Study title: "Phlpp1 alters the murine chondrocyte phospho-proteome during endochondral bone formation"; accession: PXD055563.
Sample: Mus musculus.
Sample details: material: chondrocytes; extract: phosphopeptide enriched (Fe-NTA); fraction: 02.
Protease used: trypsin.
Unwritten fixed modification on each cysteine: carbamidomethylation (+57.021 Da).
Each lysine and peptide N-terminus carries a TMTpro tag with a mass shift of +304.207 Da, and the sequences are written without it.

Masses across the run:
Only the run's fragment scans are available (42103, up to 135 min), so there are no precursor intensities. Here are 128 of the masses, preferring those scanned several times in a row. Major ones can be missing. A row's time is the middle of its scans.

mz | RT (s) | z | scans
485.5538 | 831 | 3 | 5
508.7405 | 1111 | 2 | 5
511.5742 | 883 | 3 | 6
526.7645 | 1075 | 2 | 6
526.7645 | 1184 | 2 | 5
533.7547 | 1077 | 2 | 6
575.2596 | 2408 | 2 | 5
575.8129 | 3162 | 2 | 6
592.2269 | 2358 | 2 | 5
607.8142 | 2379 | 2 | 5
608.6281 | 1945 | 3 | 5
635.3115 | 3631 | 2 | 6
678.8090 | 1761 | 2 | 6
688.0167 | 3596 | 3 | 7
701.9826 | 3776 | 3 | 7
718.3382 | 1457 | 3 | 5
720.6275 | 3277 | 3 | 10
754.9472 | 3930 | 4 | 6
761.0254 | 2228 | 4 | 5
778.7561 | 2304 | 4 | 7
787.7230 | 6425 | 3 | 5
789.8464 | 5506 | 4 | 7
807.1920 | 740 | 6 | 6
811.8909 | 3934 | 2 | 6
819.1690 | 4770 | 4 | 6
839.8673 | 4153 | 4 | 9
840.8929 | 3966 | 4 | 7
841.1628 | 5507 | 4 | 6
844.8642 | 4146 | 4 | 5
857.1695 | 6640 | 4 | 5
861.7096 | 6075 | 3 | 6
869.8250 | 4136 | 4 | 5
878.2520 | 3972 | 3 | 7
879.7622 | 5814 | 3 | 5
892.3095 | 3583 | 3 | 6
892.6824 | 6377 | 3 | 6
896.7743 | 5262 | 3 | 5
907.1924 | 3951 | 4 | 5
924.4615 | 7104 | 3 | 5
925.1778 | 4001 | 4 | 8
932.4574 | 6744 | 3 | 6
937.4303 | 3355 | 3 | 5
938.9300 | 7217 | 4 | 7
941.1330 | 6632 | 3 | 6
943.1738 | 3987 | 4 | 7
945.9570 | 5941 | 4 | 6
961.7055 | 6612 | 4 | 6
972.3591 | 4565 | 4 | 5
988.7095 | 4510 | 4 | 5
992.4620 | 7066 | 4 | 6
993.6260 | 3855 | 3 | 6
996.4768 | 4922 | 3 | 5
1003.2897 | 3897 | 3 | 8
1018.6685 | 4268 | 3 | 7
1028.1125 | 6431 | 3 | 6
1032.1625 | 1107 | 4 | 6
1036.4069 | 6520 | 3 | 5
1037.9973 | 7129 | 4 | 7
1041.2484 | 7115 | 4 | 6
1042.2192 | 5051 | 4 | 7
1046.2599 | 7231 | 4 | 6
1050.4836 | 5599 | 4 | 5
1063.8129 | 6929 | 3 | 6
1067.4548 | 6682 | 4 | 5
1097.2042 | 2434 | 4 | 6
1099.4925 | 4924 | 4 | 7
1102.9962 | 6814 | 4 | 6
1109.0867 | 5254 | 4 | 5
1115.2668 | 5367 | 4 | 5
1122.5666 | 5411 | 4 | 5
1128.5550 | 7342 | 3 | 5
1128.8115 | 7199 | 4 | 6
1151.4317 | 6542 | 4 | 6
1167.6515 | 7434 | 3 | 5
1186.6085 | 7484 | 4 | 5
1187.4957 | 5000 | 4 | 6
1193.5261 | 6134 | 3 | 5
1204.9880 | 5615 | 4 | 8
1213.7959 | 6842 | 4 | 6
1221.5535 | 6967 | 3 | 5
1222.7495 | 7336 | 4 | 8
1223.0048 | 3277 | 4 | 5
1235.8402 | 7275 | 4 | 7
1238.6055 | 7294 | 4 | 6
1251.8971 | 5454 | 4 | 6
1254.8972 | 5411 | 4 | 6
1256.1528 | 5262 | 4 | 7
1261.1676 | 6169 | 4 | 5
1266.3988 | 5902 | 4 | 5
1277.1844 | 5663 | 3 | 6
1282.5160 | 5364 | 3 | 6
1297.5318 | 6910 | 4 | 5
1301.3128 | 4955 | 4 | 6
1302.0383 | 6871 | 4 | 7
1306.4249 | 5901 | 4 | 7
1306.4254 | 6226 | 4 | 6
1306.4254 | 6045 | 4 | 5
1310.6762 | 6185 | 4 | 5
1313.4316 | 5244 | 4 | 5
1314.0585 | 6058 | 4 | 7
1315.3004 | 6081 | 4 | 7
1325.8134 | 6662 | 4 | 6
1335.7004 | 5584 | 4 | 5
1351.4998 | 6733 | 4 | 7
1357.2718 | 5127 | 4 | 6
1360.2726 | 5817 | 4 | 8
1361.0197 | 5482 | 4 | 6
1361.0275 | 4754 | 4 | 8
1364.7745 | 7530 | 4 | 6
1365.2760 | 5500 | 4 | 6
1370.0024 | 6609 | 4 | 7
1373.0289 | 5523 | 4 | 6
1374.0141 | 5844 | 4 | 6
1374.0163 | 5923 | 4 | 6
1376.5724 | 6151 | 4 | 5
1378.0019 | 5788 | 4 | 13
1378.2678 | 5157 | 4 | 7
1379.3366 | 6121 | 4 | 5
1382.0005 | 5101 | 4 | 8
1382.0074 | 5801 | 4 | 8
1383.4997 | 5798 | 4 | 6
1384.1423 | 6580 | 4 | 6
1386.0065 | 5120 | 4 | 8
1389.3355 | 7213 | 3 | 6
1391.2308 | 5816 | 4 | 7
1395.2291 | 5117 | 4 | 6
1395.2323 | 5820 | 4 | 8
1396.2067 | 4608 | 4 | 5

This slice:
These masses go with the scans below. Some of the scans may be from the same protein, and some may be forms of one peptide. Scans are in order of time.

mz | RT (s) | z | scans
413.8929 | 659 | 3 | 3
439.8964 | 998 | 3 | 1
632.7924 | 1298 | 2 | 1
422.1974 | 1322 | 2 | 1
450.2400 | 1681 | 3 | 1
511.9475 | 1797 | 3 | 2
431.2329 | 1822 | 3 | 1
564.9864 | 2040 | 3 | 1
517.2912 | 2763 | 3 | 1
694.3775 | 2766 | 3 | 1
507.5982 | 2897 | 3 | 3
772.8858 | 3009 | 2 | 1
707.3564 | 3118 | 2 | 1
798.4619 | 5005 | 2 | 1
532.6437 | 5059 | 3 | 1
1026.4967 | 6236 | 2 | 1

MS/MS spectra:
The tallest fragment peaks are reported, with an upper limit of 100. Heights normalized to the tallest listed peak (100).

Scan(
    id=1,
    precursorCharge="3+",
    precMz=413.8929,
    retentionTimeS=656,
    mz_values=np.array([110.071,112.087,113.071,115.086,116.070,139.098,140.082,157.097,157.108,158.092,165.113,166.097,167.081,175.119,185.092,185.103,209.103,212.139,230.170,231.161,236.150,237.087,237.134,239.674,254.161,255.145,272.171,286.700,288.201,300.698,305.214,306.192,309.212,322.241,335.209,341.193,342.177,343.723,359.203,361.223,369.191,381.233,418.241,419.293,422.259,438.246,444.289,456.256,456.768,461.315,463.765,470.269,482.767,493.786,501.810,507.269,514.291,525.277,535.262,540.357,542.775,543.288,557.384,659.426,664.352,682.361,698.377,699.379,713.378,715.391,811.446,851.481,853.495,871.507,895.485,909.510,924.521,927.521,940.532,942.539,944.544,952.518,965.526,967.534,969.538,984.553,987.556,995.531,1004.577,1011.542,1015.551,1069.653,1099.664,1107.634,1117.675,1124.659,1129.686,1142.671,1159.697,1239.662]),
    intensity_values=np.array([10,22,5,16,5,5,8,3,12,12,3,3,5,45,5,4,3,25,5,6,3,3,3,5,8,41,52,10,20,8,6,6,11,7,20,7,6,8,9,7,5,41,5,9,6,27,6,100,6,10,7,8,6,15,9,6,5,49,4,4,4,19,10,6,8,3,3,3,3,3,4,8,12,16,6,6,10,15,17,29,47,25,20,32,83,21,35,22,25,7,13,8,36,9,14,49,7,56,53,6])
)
Fragment assignments:
- 175.119: y1 +R
- 272.171: y2 +P
- 359.203: y3 +S
- 456.256: y4 +P
- 461.315: b1 +R
- 231.161: b1++
- 309.212: b2++ +R
- 157.108: y1-H2O
- 158.092: y1-NH3
- 254.161: y2-H2O
- 255.145: y2-NH3
- 341.193: y3-H2O
- 342.177: y3-NH3
- 438.246: y4-H2O
- 525.277: y5-H3PO4
- 300.698: b2-NH3++
- 343.723: b3-H3PO4++
- 381.233: precursor-H3PO4+++
- 1239.662: precursor
- 112.087: imm. R-NH3
- 305.214: cleaved tag
Peptide call: RRS[+79.9663]PSPR (confident)
Source protein: Serine/arginine repetitive matrix protein 1 (Srrm1, Q52KI8) (or a close relative)

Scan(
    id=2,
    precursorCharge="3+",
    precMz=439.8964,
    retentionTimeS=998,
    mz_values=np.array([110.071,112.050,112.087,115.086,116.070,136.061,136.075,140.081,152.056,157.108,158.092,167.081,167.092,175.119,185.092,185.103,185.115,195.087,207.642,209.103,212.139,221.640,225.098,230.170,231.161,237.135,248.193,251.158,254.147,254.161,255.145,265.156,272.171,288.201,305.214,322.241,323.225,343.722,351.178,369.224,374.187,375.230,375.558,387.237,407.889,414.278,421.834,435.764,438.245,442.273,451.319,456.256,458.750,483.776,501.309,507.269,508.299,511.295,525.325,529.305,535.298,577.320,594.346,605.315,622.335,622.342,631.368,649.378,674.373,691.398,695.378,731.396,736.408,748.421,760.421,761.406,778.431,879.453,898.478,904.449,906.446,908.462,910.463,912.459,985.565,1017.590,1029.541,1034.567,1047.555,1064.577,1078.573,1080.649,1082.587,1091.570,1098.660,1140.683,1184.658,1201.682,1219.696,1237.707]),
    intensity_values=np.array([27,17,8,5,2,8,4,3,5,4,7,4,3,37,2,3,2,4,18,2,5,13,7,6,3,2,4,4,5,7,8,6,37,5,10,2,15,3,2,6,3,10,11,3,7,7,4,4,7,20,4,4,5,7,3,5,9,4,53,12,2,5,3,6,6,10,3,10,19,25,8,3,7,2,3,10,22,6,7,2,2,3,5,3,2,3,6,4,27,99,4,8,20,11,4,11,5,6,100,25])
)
Fragment assignments:
- 175.119: y1 +R
- 272.171: y2 +P
- 525.325: y4 +PR
- 442.273: b1 +H
- 221.640: b1++
- 529.305: b2 +S
- 265.156: b2++
- 157.108: y1-H2O
- 158.092: y1-NH3
- 254.161: y2-H2O
- 255.145: y2-NH3
- 508.299: y4-NH3
- 594.346: y5-H3PO4
- 691.398: y6-H3PO4
- 778.431: y7-H3PO4
- 511.295: b2-H2O
- 695.378: b4-H3PO4
- 414.278: a1
- 501.309: a2
- 110.071: imm. H
- 112.087: imm. R-NH3
- 305.214: cleaved tag
Peptide call: HSPS[+79.9663]PRPR (confident)
Source protein: Serine/arginine repetitive matrix protein 1 (Srrm1, Q52KI8)

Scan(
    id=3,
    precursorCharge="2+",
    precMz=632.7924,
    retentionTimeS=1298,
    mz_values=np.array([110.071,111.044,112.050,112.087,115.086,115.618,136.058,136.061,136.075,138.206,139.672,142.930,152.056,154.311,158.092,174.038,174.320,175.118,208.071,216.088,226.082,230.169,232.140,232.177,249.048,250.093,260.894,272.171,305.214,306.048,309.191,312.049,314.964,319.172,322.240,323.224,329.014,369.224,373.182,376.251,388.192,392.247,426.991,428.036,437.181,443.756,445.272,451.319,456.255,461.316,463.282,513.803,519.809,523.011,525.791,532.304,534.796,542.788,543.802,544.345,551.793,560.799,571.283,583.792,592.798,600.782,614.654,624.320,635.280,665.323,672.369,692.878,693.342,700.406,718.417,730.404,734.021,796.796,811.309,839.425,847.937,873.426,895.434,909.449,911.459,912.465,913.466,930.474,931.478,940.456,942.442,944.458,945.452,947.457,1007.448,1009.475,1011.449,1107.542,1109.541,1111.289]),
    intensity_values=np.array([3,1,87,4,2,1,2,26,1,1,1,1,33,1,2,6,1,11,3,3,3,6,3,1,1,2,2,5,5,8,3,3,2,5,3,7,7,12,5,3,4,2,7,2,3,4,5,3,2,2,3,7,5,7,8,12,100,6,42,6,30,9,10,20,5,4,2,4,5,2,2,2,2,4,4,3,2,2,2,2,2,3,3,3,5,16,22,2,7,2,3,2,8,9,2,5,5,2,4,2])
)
Fragment assignments:
- 175.118: y1 +R
- 272.171: y2 +P
- 369.224: y3 +P
- 456.255: y4 +S
- 461.316: b1 +R
- 158.092: y1-NH3
- 624.320: b2-H2O
- 895.434: b5-H3PO4
- 112.087: imm. R-NH3
- 305.214: cleaved tag
Peptide call: RT[+79.9663]S[+79.9663]SPPR (leaning) or RT[+79.9663]SS[+79.9663]PPR (doubtful)
Same sequence; the site is what is uncertain.
Source protein: Serine/arginine repetitive matrix protein 1 (Srrm1, Q52KI8)

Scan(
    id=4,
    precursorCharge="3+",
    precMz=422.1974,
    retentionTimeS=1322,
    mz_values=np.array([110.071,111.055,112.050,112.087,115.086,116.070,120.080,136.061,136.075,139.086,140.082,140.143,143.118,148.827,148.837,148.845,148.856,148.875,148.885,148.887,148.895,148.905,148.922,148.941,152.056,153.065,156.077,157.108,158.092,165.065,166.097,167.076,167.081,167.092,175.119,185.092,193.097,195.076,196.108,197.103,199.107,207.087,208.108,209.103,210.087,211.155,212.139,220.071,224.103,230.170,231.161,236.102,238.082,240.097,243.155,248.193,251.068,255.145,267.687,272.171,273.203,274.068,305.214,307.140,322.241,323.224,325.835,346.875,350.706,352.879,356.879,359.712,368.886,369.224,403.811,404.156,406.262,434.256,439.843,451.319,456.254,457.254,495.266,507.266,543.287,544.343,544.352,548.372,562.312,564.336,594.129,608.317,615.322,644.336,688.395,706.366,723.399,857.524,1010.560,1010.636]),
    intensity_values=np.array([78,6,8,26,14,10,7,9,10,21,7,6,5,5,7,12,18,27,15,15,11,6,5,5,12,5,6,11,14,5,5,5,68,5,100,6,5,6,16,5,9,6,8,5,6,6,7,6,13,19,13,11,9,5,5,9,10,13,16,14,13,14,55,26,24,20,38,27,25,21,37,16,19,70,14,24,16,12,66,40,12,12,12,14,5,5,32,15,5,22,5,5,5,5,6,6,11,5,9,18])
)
Fragment assignments:
- 175.119: y1 +R
- 272.171: y2 +P
- 369.224: y3 +P
- 456.254: y4 +S
- 231.161: b1++ +R
- 157.108: y1-H2O
- 158.092: y1-NH3
- 255.145: y2-NH3
- 544.352: b2-H3PO4
- 112.087: imm. R-NH3
- 305.214: cleaved tag
Peptide call: RT[+79.9663]S[+79.9663]SPPR (tentative) or RTS[+79.9663]S[+79.9663]PPR (doubtful) or RT[+79.9663]SS[+79.9663]PPR (doubtful)
Same sequence; the site is what is uncertain.
Source protein: Serine/arginine repetitive matrix protein 1 (Srrm1, Q52KI8)

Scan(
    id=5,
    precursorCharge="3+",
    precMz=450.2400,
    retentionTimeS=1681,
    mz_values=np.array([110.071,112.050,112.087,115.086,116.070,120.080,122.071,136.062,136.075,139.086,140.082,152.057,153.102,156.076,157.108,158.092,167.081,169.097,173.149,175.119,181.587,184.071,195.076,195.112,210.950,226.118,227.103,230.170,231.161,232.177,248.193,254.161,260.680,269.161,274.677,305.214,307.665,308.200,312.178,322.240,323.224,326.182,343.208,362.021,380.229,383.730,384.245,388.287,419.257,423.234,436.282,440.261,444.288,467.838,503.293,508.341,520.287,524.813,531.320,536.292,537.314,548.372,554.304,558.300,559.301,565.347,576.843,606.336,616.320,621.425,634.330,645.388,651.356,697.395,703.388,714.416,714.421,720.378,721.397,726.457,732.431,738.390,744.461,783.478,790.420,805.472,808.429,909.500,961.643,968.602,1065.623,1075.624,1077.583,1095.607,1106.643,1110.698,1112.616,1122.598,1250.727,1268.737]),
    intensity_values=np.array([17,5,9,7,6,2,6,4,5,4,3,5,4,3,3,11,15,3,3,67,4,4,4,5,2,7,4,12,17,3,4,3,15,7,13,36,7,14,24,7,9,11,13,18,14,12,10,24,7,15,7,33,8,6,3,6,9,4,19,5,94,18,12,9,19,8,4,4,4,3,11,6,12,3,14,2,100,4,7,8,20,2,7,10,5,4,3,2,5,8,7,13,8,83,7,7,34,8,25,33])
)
Fragment assignments:
- 175.119: y1 +R
- 343.208: y3 +PA
- 440.261: y4 +P
- 537.314: y5 +P
- 269.161: y5++
- 231.161: b1++ +R
- 274.677: b2++ +S
- 157.108: y1-H2O
- 158.092: y1-NH3
- 326.182: y3-NH3
- 423.234: y4-NH3
- 520.287: y5-NH3
- 606.336: y6-H3PO4
- 703.388: y7-H3PO4
- 790.420: y8-H3PO4
- 531.320: b2-NH3
- 714.421: b4-H3PO4
- 503.293: b7-H3PO4++
- 112.087: imm. R-NH3
- 305.214: cleaved tag
Peptide call: RSPS[+79.9663]PPPAR (confident)
Source protein: Serine/arginine repetitive matrix protein 1 (Srrm1, Q52KI8)

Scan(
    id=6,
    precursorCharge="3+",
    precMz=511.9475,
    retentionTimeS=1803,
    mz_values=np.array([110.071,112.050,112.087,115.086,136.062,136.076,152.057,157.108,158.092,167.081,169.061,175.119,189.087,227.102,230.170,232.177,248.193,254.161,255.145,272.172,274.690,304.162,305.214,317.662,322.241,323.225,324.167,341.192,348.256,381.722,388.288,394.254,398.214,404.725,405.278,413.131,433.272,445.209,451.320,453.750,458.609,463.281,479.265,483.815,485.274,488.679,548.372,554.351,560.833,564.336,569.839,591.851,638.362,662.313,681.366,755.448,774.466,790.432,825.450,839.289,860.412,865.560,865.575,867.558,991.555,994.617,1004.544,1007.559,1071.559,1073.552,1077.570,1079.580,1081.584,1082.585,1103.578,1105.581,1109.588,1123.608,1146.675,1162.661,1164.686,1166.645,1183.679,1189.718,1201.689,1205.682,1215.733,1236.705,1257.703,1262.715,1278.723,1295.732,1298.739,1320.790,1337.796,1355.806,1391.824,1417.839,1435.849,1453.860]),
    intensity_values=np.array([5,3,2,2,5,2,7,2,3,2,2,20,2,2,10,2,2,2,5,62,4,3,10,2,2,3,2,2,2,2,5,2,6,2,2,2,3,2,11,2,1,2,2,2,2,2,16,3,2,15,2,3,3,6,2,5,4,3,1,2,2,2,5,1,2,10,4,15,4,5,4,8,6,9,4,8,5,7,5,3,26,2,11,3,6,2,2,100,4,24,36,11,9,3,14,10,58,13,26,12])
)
Fragment assignments:
- 175.119: y1 +R
- 272.172: y2 +P
- 433.272: b1 +Q
- 865.575: b2 +K
- 994.617: b3 +E
- 157.108: y1-H2O
- 158.092: y1-NH3
- 254.161: y2-H2O
- 255.145: y2-NH3
- 341.192: y3-H3PO4
- 1164.686: b5-H3PO4
- 405.278: a1
- 112.087: imm. R-NH3
- 305.214: cleaved tag
Peptide call: QKETS[+79.9663]PR (fairly confident)
Source protein: Serine/arginine repetitive matrix protein 1 (Srrm1, Q52KI8)

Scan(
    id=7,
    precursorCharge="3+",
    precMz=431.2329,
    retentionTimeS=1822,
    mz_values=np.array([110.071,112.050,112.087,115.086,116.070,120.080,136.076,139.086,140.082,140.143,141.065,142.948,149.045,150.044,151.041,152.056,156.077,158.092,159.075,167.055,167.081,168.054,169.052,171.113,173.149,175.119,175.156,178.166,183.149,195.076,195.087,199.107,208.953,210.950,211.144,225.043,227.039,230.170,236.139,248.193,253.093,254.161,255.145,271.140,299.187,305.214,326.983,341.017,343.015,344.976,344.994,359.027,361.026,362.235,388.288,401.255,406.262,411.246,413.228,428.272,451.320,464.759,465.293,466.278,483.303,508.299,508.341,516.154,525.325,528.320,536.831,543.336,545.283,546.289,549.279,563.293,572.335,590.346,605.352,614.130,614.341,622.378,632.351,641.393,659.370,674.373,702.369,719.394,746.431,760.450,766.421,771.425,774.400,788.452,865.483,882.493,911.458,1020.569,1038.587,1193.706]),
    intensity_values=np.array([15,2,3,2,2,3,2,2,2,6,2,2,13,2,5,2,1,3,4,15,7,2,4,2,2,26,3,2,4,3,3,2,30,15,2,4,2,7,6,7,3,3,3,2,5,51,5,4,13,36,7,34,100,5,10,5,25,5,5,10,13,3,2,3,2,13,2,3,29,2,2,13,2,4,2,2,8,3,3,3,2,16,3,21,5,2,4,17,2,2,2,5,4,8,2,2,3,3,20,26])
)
Fragment assignments:
- 175.119: y1 +R
- 428.272: y3 +PR
- 525.325: y4 +P
- 622.378: y5 +P
- 406.262: b1 +T
- 158.092: y1-NH3
- 411.246: y3-NH3
- 508.299: y4-NH3
- 605.352: y5-NH3
- 788.452: y7-H3PO4
- 572.335: b3-H3PO4
- 112.087: imm. R-NH3
- 305.214: cleaved tag
Peptide call: TPS[+79.9663]PPPRR (confident)
Source protein: Serine/arginine repetitive matrix protein 1 (Srrm1, Q52KI8)

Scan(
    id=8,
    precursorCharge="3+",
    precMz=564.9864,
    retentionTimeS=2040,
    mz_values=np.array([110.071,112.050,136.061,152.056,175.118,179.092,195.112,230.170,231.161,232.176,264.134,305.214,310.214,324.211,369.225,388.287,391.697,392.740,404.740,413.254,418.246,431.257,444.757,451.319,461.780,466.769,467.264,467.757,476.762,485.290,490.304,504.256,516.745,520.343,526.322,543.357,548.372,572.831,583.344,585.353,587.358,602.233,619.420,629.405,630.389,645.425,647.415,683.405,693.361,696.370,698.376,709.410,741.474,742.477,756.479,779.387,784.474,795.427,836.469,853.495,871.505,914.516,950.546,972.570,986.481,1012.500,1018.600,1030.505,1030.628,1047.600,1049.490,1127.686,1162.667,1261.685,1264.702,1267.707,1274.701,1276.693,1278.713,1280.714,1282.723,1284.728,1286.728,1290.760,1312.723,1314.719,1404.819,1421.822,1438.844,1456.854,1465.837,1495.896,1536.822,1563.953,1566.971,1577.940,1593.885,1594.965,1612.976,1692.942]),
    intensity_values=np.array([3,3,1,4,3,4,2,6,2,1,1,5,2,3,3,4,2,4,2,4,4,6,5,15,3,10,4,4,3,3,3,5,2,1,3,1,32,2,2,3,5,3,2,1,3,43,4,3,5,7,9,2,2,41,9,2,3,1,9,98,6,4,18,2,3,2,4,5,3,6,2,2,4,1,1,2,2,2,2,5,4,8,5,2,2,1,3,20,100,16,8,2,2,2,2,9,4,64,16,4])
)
Fragment assignments:
- 451.319: y1 +K
- 548.372: y2 +P
- 645.425: y3 +P
- 742.477: y4 +P
- 231.161: b1++ +R
- 647.415: b3 +VS
- 324.211: b3++
- 784.474: b4 +H
- 392.740: b4++
- 543.357: b2-NH3
- 629.405: b3-H2O
- 630.389: b3-NH3
- 853.495: b5-H3PO4
- 950.546: b6-H3PO4
- 1030.505: b6-H2O
- 1047.600: b7-H3PO4
- 572.831: b8-H3PO4++
- 619.420: a3
- 756.479: a4
- 1692.942: precursor
- 110.071: imm. H
- 305.214: cleaved tag
Peptide call: RVSHS[+79.9663]PPPK (confident)
Source protein: Serine/arginine repetitive matrix protein 1 (Srrm1, Q52KI8)

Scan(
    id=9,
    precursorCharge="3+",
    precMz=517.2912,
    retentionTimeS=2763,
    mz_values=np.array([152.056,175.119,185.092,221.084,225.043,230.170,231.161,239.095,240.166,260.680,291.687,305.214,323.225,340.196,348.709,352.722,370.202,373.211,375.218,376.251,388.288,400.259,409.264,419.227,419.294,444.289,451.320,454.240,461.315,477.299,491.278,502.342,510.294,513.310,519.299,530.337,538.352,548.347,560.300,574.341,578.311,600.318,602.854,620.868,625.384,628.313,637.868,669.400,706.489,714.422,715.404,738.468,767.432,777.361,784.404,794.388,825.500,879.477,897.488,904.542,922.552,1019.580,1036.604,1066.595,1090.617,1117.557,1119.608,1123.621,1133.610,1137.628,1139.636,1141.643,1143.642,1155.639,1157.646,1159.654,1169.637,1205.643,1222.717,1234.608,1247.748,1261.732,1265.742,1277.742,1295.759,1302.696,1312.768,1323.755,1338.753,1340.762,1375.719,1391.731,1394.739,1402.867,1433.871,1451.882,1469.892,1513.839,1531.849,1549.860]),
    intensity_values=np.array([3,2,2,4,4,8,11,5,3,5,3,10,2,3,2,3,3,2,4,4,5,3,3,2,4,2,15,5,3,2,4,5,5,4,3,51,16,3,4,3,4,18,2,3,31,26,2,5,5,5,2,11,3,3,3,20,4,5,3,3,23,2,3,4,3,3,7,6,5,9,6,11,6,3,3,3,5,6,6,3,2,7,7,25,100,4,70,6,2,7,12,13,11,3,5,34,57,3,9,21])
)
Fragment assignments:
- 451.320: y1 +K
- 538.352: y2 +S
- 625.384: y3 +S
- 738.468: y4 +L
- 825.500: y5 +S
- 922.552: y6 +P
- 461.315: b1 +R
- 231.161: b1++
- 628.313: b2 +S[+79.9663]
- 904.542: y6-H2O
- 530.337: b2-H3PO4
- 714.422: b4-H3PO4
- 794.388: b4-H2O
- 454.240: b5-H2O++
- 600.318: a2
- 1549.860: precursor
- 305.214: cleaved tag
Peptide call: RS[+79.9663]PSLSSK (confident)
Source protein: Serine/arginine repetitive matrix protein 1 (Srrm1, Q52KI8)

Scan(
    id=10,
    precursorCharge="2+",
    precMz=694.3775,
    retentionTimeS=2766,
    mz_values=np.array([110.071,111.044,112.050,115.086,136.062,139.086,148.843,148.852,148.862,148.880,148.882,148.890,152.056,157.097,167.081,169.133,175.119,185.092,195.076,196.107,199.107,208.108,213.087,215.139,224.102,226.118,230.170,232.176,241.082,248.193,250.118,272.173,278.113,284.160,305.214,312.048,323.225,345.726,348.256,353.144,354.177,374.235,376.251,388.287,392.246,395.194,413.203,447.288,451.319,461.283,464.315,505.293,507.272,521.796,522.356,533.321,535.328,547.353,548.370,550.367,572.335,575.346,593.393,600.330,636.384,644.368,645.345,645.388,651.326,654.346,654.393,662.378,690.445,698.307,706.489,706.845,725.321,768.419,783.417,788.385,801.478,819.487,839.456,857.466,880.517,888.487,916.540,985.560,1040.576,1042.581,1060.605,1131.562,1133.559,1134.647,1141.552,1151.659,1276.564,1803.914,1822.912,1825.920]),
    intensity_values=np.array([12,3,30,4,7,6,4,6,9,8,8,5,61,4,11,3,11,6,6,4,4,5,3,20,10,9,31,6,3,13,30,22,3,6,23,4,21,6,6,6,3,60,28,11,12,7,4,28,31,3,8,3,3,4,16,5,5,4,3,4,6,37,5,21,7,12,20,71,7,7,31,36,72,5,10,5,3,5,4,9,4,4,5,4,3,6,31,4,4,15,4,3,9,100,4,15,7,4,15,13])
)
Fragment assignments:
- 451.319: y1 +K
- 522.356: y2 +A
- 593.393: y3 +A
- 690.445: y4 +P
- 345.726: y4++
- 819.487: y5 +E
- 916.540: y6 +P
- 698.307: b3 +S[+79.9663]PE
- 801.478: y5-H2O
- 600.330: b3-H3PO4
- 768.419: b5-H3PO4
- 839.456: b6-H3PO4
- 645.388: precursor-H3PO4++
- 395.194: PEPA internal
- 305.214: cleaved tag
Peptide call: S[+79.9663]PEPAAK (confident)
Source protein: Serine/arginine repetitive matrix protein 1 (Srrm1, Q52KI8)

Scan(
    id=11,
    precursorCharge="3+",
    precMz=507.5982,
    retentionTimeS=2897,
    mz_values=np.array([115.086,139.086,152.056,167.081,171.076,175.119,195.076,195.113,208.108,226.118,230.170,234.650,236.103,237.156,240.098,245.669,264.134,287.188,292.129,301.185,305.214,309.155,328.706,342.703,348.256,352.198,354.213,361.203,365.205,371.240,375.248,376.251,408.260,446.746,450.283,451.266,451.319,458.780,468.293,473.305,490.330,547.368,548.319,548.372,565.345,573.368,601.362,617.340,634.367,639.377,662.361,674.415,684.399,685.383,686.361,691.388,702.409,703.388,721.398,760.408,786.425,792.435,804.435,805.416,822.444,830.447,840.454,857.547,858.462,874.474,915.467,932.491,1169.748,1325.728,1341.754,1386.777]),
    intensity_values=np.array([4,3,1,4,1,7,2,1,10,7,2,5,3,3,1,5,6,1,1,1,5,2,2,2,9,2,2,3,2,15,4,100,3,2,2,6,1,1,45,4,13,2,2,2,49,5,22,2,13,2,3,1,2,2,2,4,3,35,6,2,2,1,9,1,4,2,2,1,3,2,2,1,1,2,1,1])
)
Fragment assignments:
- 175.119: y1 +R
- 371.240: y3 +PV
- 468.293: y4 +P
- 234.650: y4++
- 565.345: y5 +P
- 376.251: b1 +A
- 473.305: b2 +P
- 601.362: b3 +Q
- 702.409: b4 +T
- 354.213: y3-NH3
- 450.283: y4-H2O
- 451.266: y4-NH3
- 548.319: y5-NH3
- 634.367: y6-H3PO4
- 721.398: y7-H3PO4
- 361.203: y7-H3PO4++
- 822.444: y8-H3PO4
- 684.399: b4-H2O
- 685.383: b4-NH3
- 858.462: b6-H3PO4
- 348.256: a1
- 573.368: a3
- 674.415: a4
- 195.113: PP internal
- 226.118: PQ internal
- 305.214: cleaved tag
Peptide call: APQTSS[+79.9663]PPPVR (confident)
Source protein: Serine/arginine repetitive matrix protein 1 (Srrm1, Q52KI8)

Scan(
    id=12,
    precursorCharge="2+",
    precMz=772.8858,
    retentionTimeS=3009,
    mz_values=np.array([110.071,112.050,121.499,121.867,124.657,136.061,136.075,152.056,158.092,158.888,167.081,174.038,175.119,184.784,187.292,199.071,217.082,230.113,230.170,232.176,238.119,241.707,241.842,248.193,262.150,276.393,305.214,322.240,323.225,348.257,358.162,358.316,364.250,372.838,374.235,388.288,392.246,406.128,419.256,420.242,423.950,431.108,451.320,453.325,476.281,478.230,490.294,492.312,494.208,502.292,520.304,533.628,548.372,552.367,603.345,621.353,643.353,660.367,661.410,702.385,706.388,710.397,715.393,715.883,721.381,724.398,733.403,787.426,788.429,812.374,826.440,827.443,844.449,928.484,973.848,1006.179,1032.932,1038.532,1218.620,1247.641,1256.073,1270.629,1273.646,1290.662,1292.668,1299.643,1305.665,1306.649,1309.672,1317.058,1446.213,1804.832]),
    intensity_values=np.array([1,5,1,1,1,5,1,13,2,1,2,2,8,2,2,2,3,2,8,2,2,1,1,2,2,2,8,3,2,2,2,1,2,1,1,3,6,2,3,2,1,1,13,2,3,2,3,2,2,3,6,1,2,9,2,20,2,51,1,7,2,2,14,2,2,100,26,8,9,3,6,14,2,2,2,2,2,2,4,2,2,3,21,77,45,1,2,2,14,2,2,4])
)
Fragment assignments:
- 175.119: y1 +R
- 262.150: y2 +S
- 476.281: y4 +TL
- 660.367: y6 +PS
- 392.246: b1 +S
- 520.304: b2 +Q
- 621.353: b3 +T
- 158.092: y1-NH3
- 826.440: y8-H3PO4
- 502.292: b2-H2O
- 603.345: b3-H2O
- 787.426: b5-H3PO4
- 364.250: a1
- 492.312: a2
- 305.214: cleaved tag
Peptide call: SQTPS[+79.9663]PSTLSR (fairly confident)
Source protein: Ral GTPase activating protein, alpha subunit 1 (Ralgapa1, A0A2I3BRX9)

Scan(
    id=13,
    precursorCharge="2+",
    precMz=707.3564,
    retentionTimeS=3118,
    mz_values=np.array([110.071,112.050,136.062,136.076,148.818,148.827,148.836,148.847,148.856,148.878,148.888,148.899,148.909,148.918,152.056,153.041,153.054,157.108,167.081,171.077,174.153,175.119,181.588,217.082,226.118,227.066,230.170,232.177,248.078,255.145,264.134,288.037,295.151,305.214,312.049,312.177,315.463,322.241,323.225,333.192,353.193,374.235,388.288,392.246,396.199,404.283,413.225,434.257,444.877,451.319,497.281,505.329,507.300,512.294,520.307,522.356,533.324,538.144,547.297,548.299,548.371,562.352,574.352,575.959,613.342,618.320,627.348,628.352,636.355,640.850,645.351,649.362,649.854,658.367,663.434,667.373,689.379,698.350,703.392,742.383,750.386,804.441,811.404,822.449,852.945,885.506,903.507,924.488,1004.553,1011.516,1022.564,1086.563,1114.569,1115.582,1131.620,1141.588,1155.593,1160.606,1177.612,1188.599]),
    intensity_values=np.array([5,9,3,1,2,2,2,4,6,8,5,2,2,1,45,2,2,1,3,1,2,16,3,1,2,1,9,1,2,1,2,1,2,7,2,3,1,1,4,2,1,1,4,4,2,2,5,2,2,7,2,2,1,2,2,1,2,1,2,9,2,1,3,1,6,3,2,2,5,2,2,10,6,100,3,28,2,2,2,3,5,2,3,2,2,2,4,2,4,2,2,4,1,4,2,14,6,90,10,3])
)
Fragment assignments:
- 175.119: y1 +R
- 312.177: y2 +H
- 413.225: y3 +T
- 512.294: y4 +V
- 613.342: y5 +T
- 742.383: y6 +E
- 392.246: b1 +S
- 505.329: b2 +L
- 157.108: y1-H2O
- 295.151: y2-NH3
- 396.199: y3-NH3
- 811.404: y7-H3PO4
- 924.488: y8-H3PO4
- 574.352: b3-H3PO4
- 703.392: b4-H3PO4
- 804.441: b5-H3PO4
- 903.507: b6-H3PO4
- 1004.553: b7-H3PO4
- 658.367: precursor-H3PO4++
- 698.350: precursor-H2O++
- 110.071: imm. H
- 305.214: cleaved tag
Peptide call: SLS[+79.9663]ETVTHR (confident)
Source protein: Ral GTPase activating protein, alpha subunit 1 (Ralgapa1, A0A2I3BRX9)

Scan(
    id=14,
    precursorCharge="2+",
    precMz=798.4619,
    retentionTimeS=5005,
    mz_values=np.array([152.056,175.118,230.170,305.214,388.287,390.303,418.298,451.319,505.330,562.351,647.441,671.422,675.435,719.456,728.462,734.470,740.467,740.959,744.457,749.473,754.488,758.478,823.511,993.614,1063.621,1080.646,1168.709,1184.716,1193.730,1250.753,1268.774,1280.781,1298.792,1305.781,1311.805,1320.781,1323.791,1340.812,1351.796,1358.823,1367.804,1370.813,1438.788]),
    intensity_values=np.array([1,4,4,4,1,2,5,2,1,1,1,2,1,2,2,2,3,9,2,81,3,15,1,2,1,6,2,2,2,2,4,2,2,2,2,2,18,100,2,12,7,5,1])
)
Fragment assignments:
- 175.118: y1 +R
- 754.488: y3 +FK
- 418.298: b1 +L
- 505.330: b2 +S
- 562.351: b3 +G
- 675.435: b4 +L
- 823.511: y4-H3PO4
- 993.614: y6-H3PO4
- 1080.646: y7-H3PO4
- 744.457: b5-H3PO4
- 390.303: a1
- 647.441: a4
- 749.473: precursor-H3PO4++
- 305.214: cleaved tag
Peptide call: LSGLS[+79.9663]FKR (confident)
Source protein: MARCKS-related protein (Marcksl1, P28667)

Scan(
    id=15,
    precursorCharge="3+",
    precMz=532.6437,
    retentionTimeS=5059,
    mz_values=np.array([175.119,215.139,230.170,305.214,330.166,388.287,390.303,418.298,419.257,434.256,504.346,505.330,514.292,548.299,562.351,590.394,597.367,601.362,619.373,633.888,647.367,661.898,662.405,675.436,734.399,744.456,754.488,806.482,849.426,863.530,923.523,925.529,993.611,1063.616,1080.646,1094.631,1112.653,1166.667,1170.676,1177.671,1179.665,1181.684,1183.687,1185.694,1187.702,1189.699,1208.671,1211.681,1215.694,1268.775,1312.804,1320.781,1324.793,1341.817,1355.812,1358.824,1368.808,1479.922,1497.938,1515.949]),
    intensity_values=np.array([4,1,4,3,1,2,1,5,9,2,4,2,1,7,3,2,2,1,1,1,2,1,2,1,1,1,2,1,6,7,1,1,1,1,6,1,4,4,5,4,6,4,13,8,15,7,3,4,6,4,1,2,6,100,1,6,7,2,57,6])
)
The same neutral mass as scan 14, in a different charge state. The peaks in common include that scan's b1, b2, b3, b4, y1 and y3.
Fragment assignments:
- 175.119: y1 +R
- 754.488: y3 +FK
- 418.298: b1 +L
- 505.330: b2 +S
- 562.351: b3 +G
- 675.436: b4 +L
- 590.394: y2-NH3
- 993.611: y6-H3PO4
- 1080.646: y7-H3PO4
- 744.456: b5-H3PO4
- 390.303: a1
- 305.214: cleaved tag
Peptide call: LSGLS[+79.9663]FKR (fairly confident)
Source protein: MARCKS-related protein (Marcksl1, P28667)

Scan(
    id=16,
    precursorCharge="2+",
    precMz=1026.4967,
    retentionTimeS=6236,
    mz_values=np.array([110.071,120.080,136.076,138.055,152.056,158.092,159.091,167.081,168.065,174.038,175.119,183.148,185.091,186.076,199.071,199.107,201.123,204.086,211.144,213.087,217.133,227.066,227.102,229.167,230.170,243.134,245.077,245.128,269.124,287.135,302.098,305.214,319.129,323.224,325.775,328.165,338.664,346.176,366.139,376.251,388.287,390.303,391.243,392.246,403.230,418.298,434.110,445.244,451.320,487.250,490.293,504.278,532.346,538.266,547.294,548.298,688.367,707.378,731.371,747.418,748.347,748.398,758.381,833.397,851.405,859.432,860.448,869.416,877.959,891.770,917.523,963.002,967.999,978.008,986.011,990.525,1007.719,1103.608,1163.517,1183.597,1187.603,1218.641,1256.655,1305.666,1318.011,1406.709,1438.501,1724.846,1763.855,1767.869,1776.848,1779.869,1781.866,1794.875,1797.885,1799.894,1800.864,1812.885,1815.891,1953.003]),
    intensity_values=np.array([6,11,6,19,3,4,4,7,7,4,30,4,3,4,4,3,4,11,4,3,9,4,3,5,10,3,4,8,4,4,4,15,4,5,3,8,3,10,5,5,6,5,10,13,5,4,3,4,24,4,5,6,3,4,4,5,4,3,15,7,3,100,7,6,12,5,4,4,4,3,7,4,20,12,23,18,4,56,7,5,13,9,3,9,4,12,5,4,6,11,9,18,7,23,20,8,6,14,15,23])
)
Fragment assignments:
- 175.119: y1 +R
- 403.230: y3 +VE
- 504.278: y4 +T
- 748.398: y6 +PF
- 990.525: y8 +LE
- 1103.608: y9 +I
- 1218.641: y10 +D
- 1305.666: y11 +S
- 1406.709: y12 +T
- 392.246: b1 +S
- 158.092: y1-NH3
- 287.135: y2-NH3
- 487.250: y4-NH3
- 731.371: y6-NH3
- 859.432: y7-H2O
- 548.298: b3-H3PO4
- 851.405: b6-H3PO4
- 328.165: PFT-H2O internal
- 346.176: PFT internal
- 445.244: PFTV internal
- 120.080: imm. F
- 305.214: cleaved tag
Peptide call: SSS[+79.9663]TSDILEPFTVER (leaning) or SS[+79.9663]STSDILEPFTVER (doubtful)
Same sequence; the site is what is uncertain.
Source protein: Ral GTPase activating protein, alpha subunit 1 (Ralgapa1, A0A2I3BRX9)

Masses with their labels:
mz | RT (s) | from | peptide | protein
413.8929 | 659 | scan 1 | RRS[+79.9663]PSPR | Srrm1 (or a close relative)
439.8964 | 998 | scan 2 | HSPS[+79.9663]PRPR | Srrm1
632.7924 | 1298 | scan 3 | RT[+79.9663]S[+79.9663]SPPR (site uncertain) | Srrm1
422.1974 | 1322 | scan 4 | RT[+79.9663]S[+79.9663]SPPR (site uncertain) | Srrm1
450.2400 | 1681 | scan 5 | RSPS[+79.9663]PPPAR | Srrm1
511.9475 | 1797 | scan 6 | QKETS[+79.9663]PR | Srrm1
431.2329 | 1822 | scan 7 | TPS[+79.9663]PPPRR | Srrm1
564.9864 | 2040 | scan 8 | RVSHS[+79.9663]PPPK | Srrm1
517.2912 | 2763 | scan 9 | RS[+79.9663]PSLSSK | Srrm1
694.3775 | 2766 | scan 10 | S[+79.9663]PEPAAK | Srrm1
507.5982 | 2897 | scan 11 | APQTSS[+79.9663]PPPVR | Srrm1
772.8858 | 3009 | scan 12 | SQTPS[+79.9663]PSTLSR | Ralgapa1
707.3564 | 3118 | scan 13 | SLS[+79.9663]ETVTHR | Ralgapa1
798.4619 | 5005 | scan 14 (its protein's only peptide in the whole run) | LSGLS[+79.9663]FKR | Marcksl1 (rests on one peptide)
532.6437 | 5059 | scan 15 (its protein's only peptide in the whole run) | LSGLS[+79.9663]FKR | Marcksl1 (rests on one peptide)
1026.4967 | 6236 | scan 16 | SSS[+79.9663]TSDILEPFTVER (site uncertain) | Ralgapa1

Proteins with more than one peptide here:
- Scans 1, 2, 3, 4, 5, 6, 7, 8, 9, 10 and 11: 10 peptides of Serine/arginine repetitive matrix protein 1 (Srrm1, Q52KI8). These scans cover residues 375-381, 535-541, 560-568, 600-613, 653-661, 671-678, 701-719 and 797-803 of its 946 residues. 1 of the peptides could also come from a close relative.
- Scans 12, 13 and 16: 3 peptides of Ral GTPase activating protein, alpha subunit 1 (Ralgapa1, A0A2I3BRX9). These scans cover residues 794-808, 1079-1087 and 1455-1465 of its 2538 residues.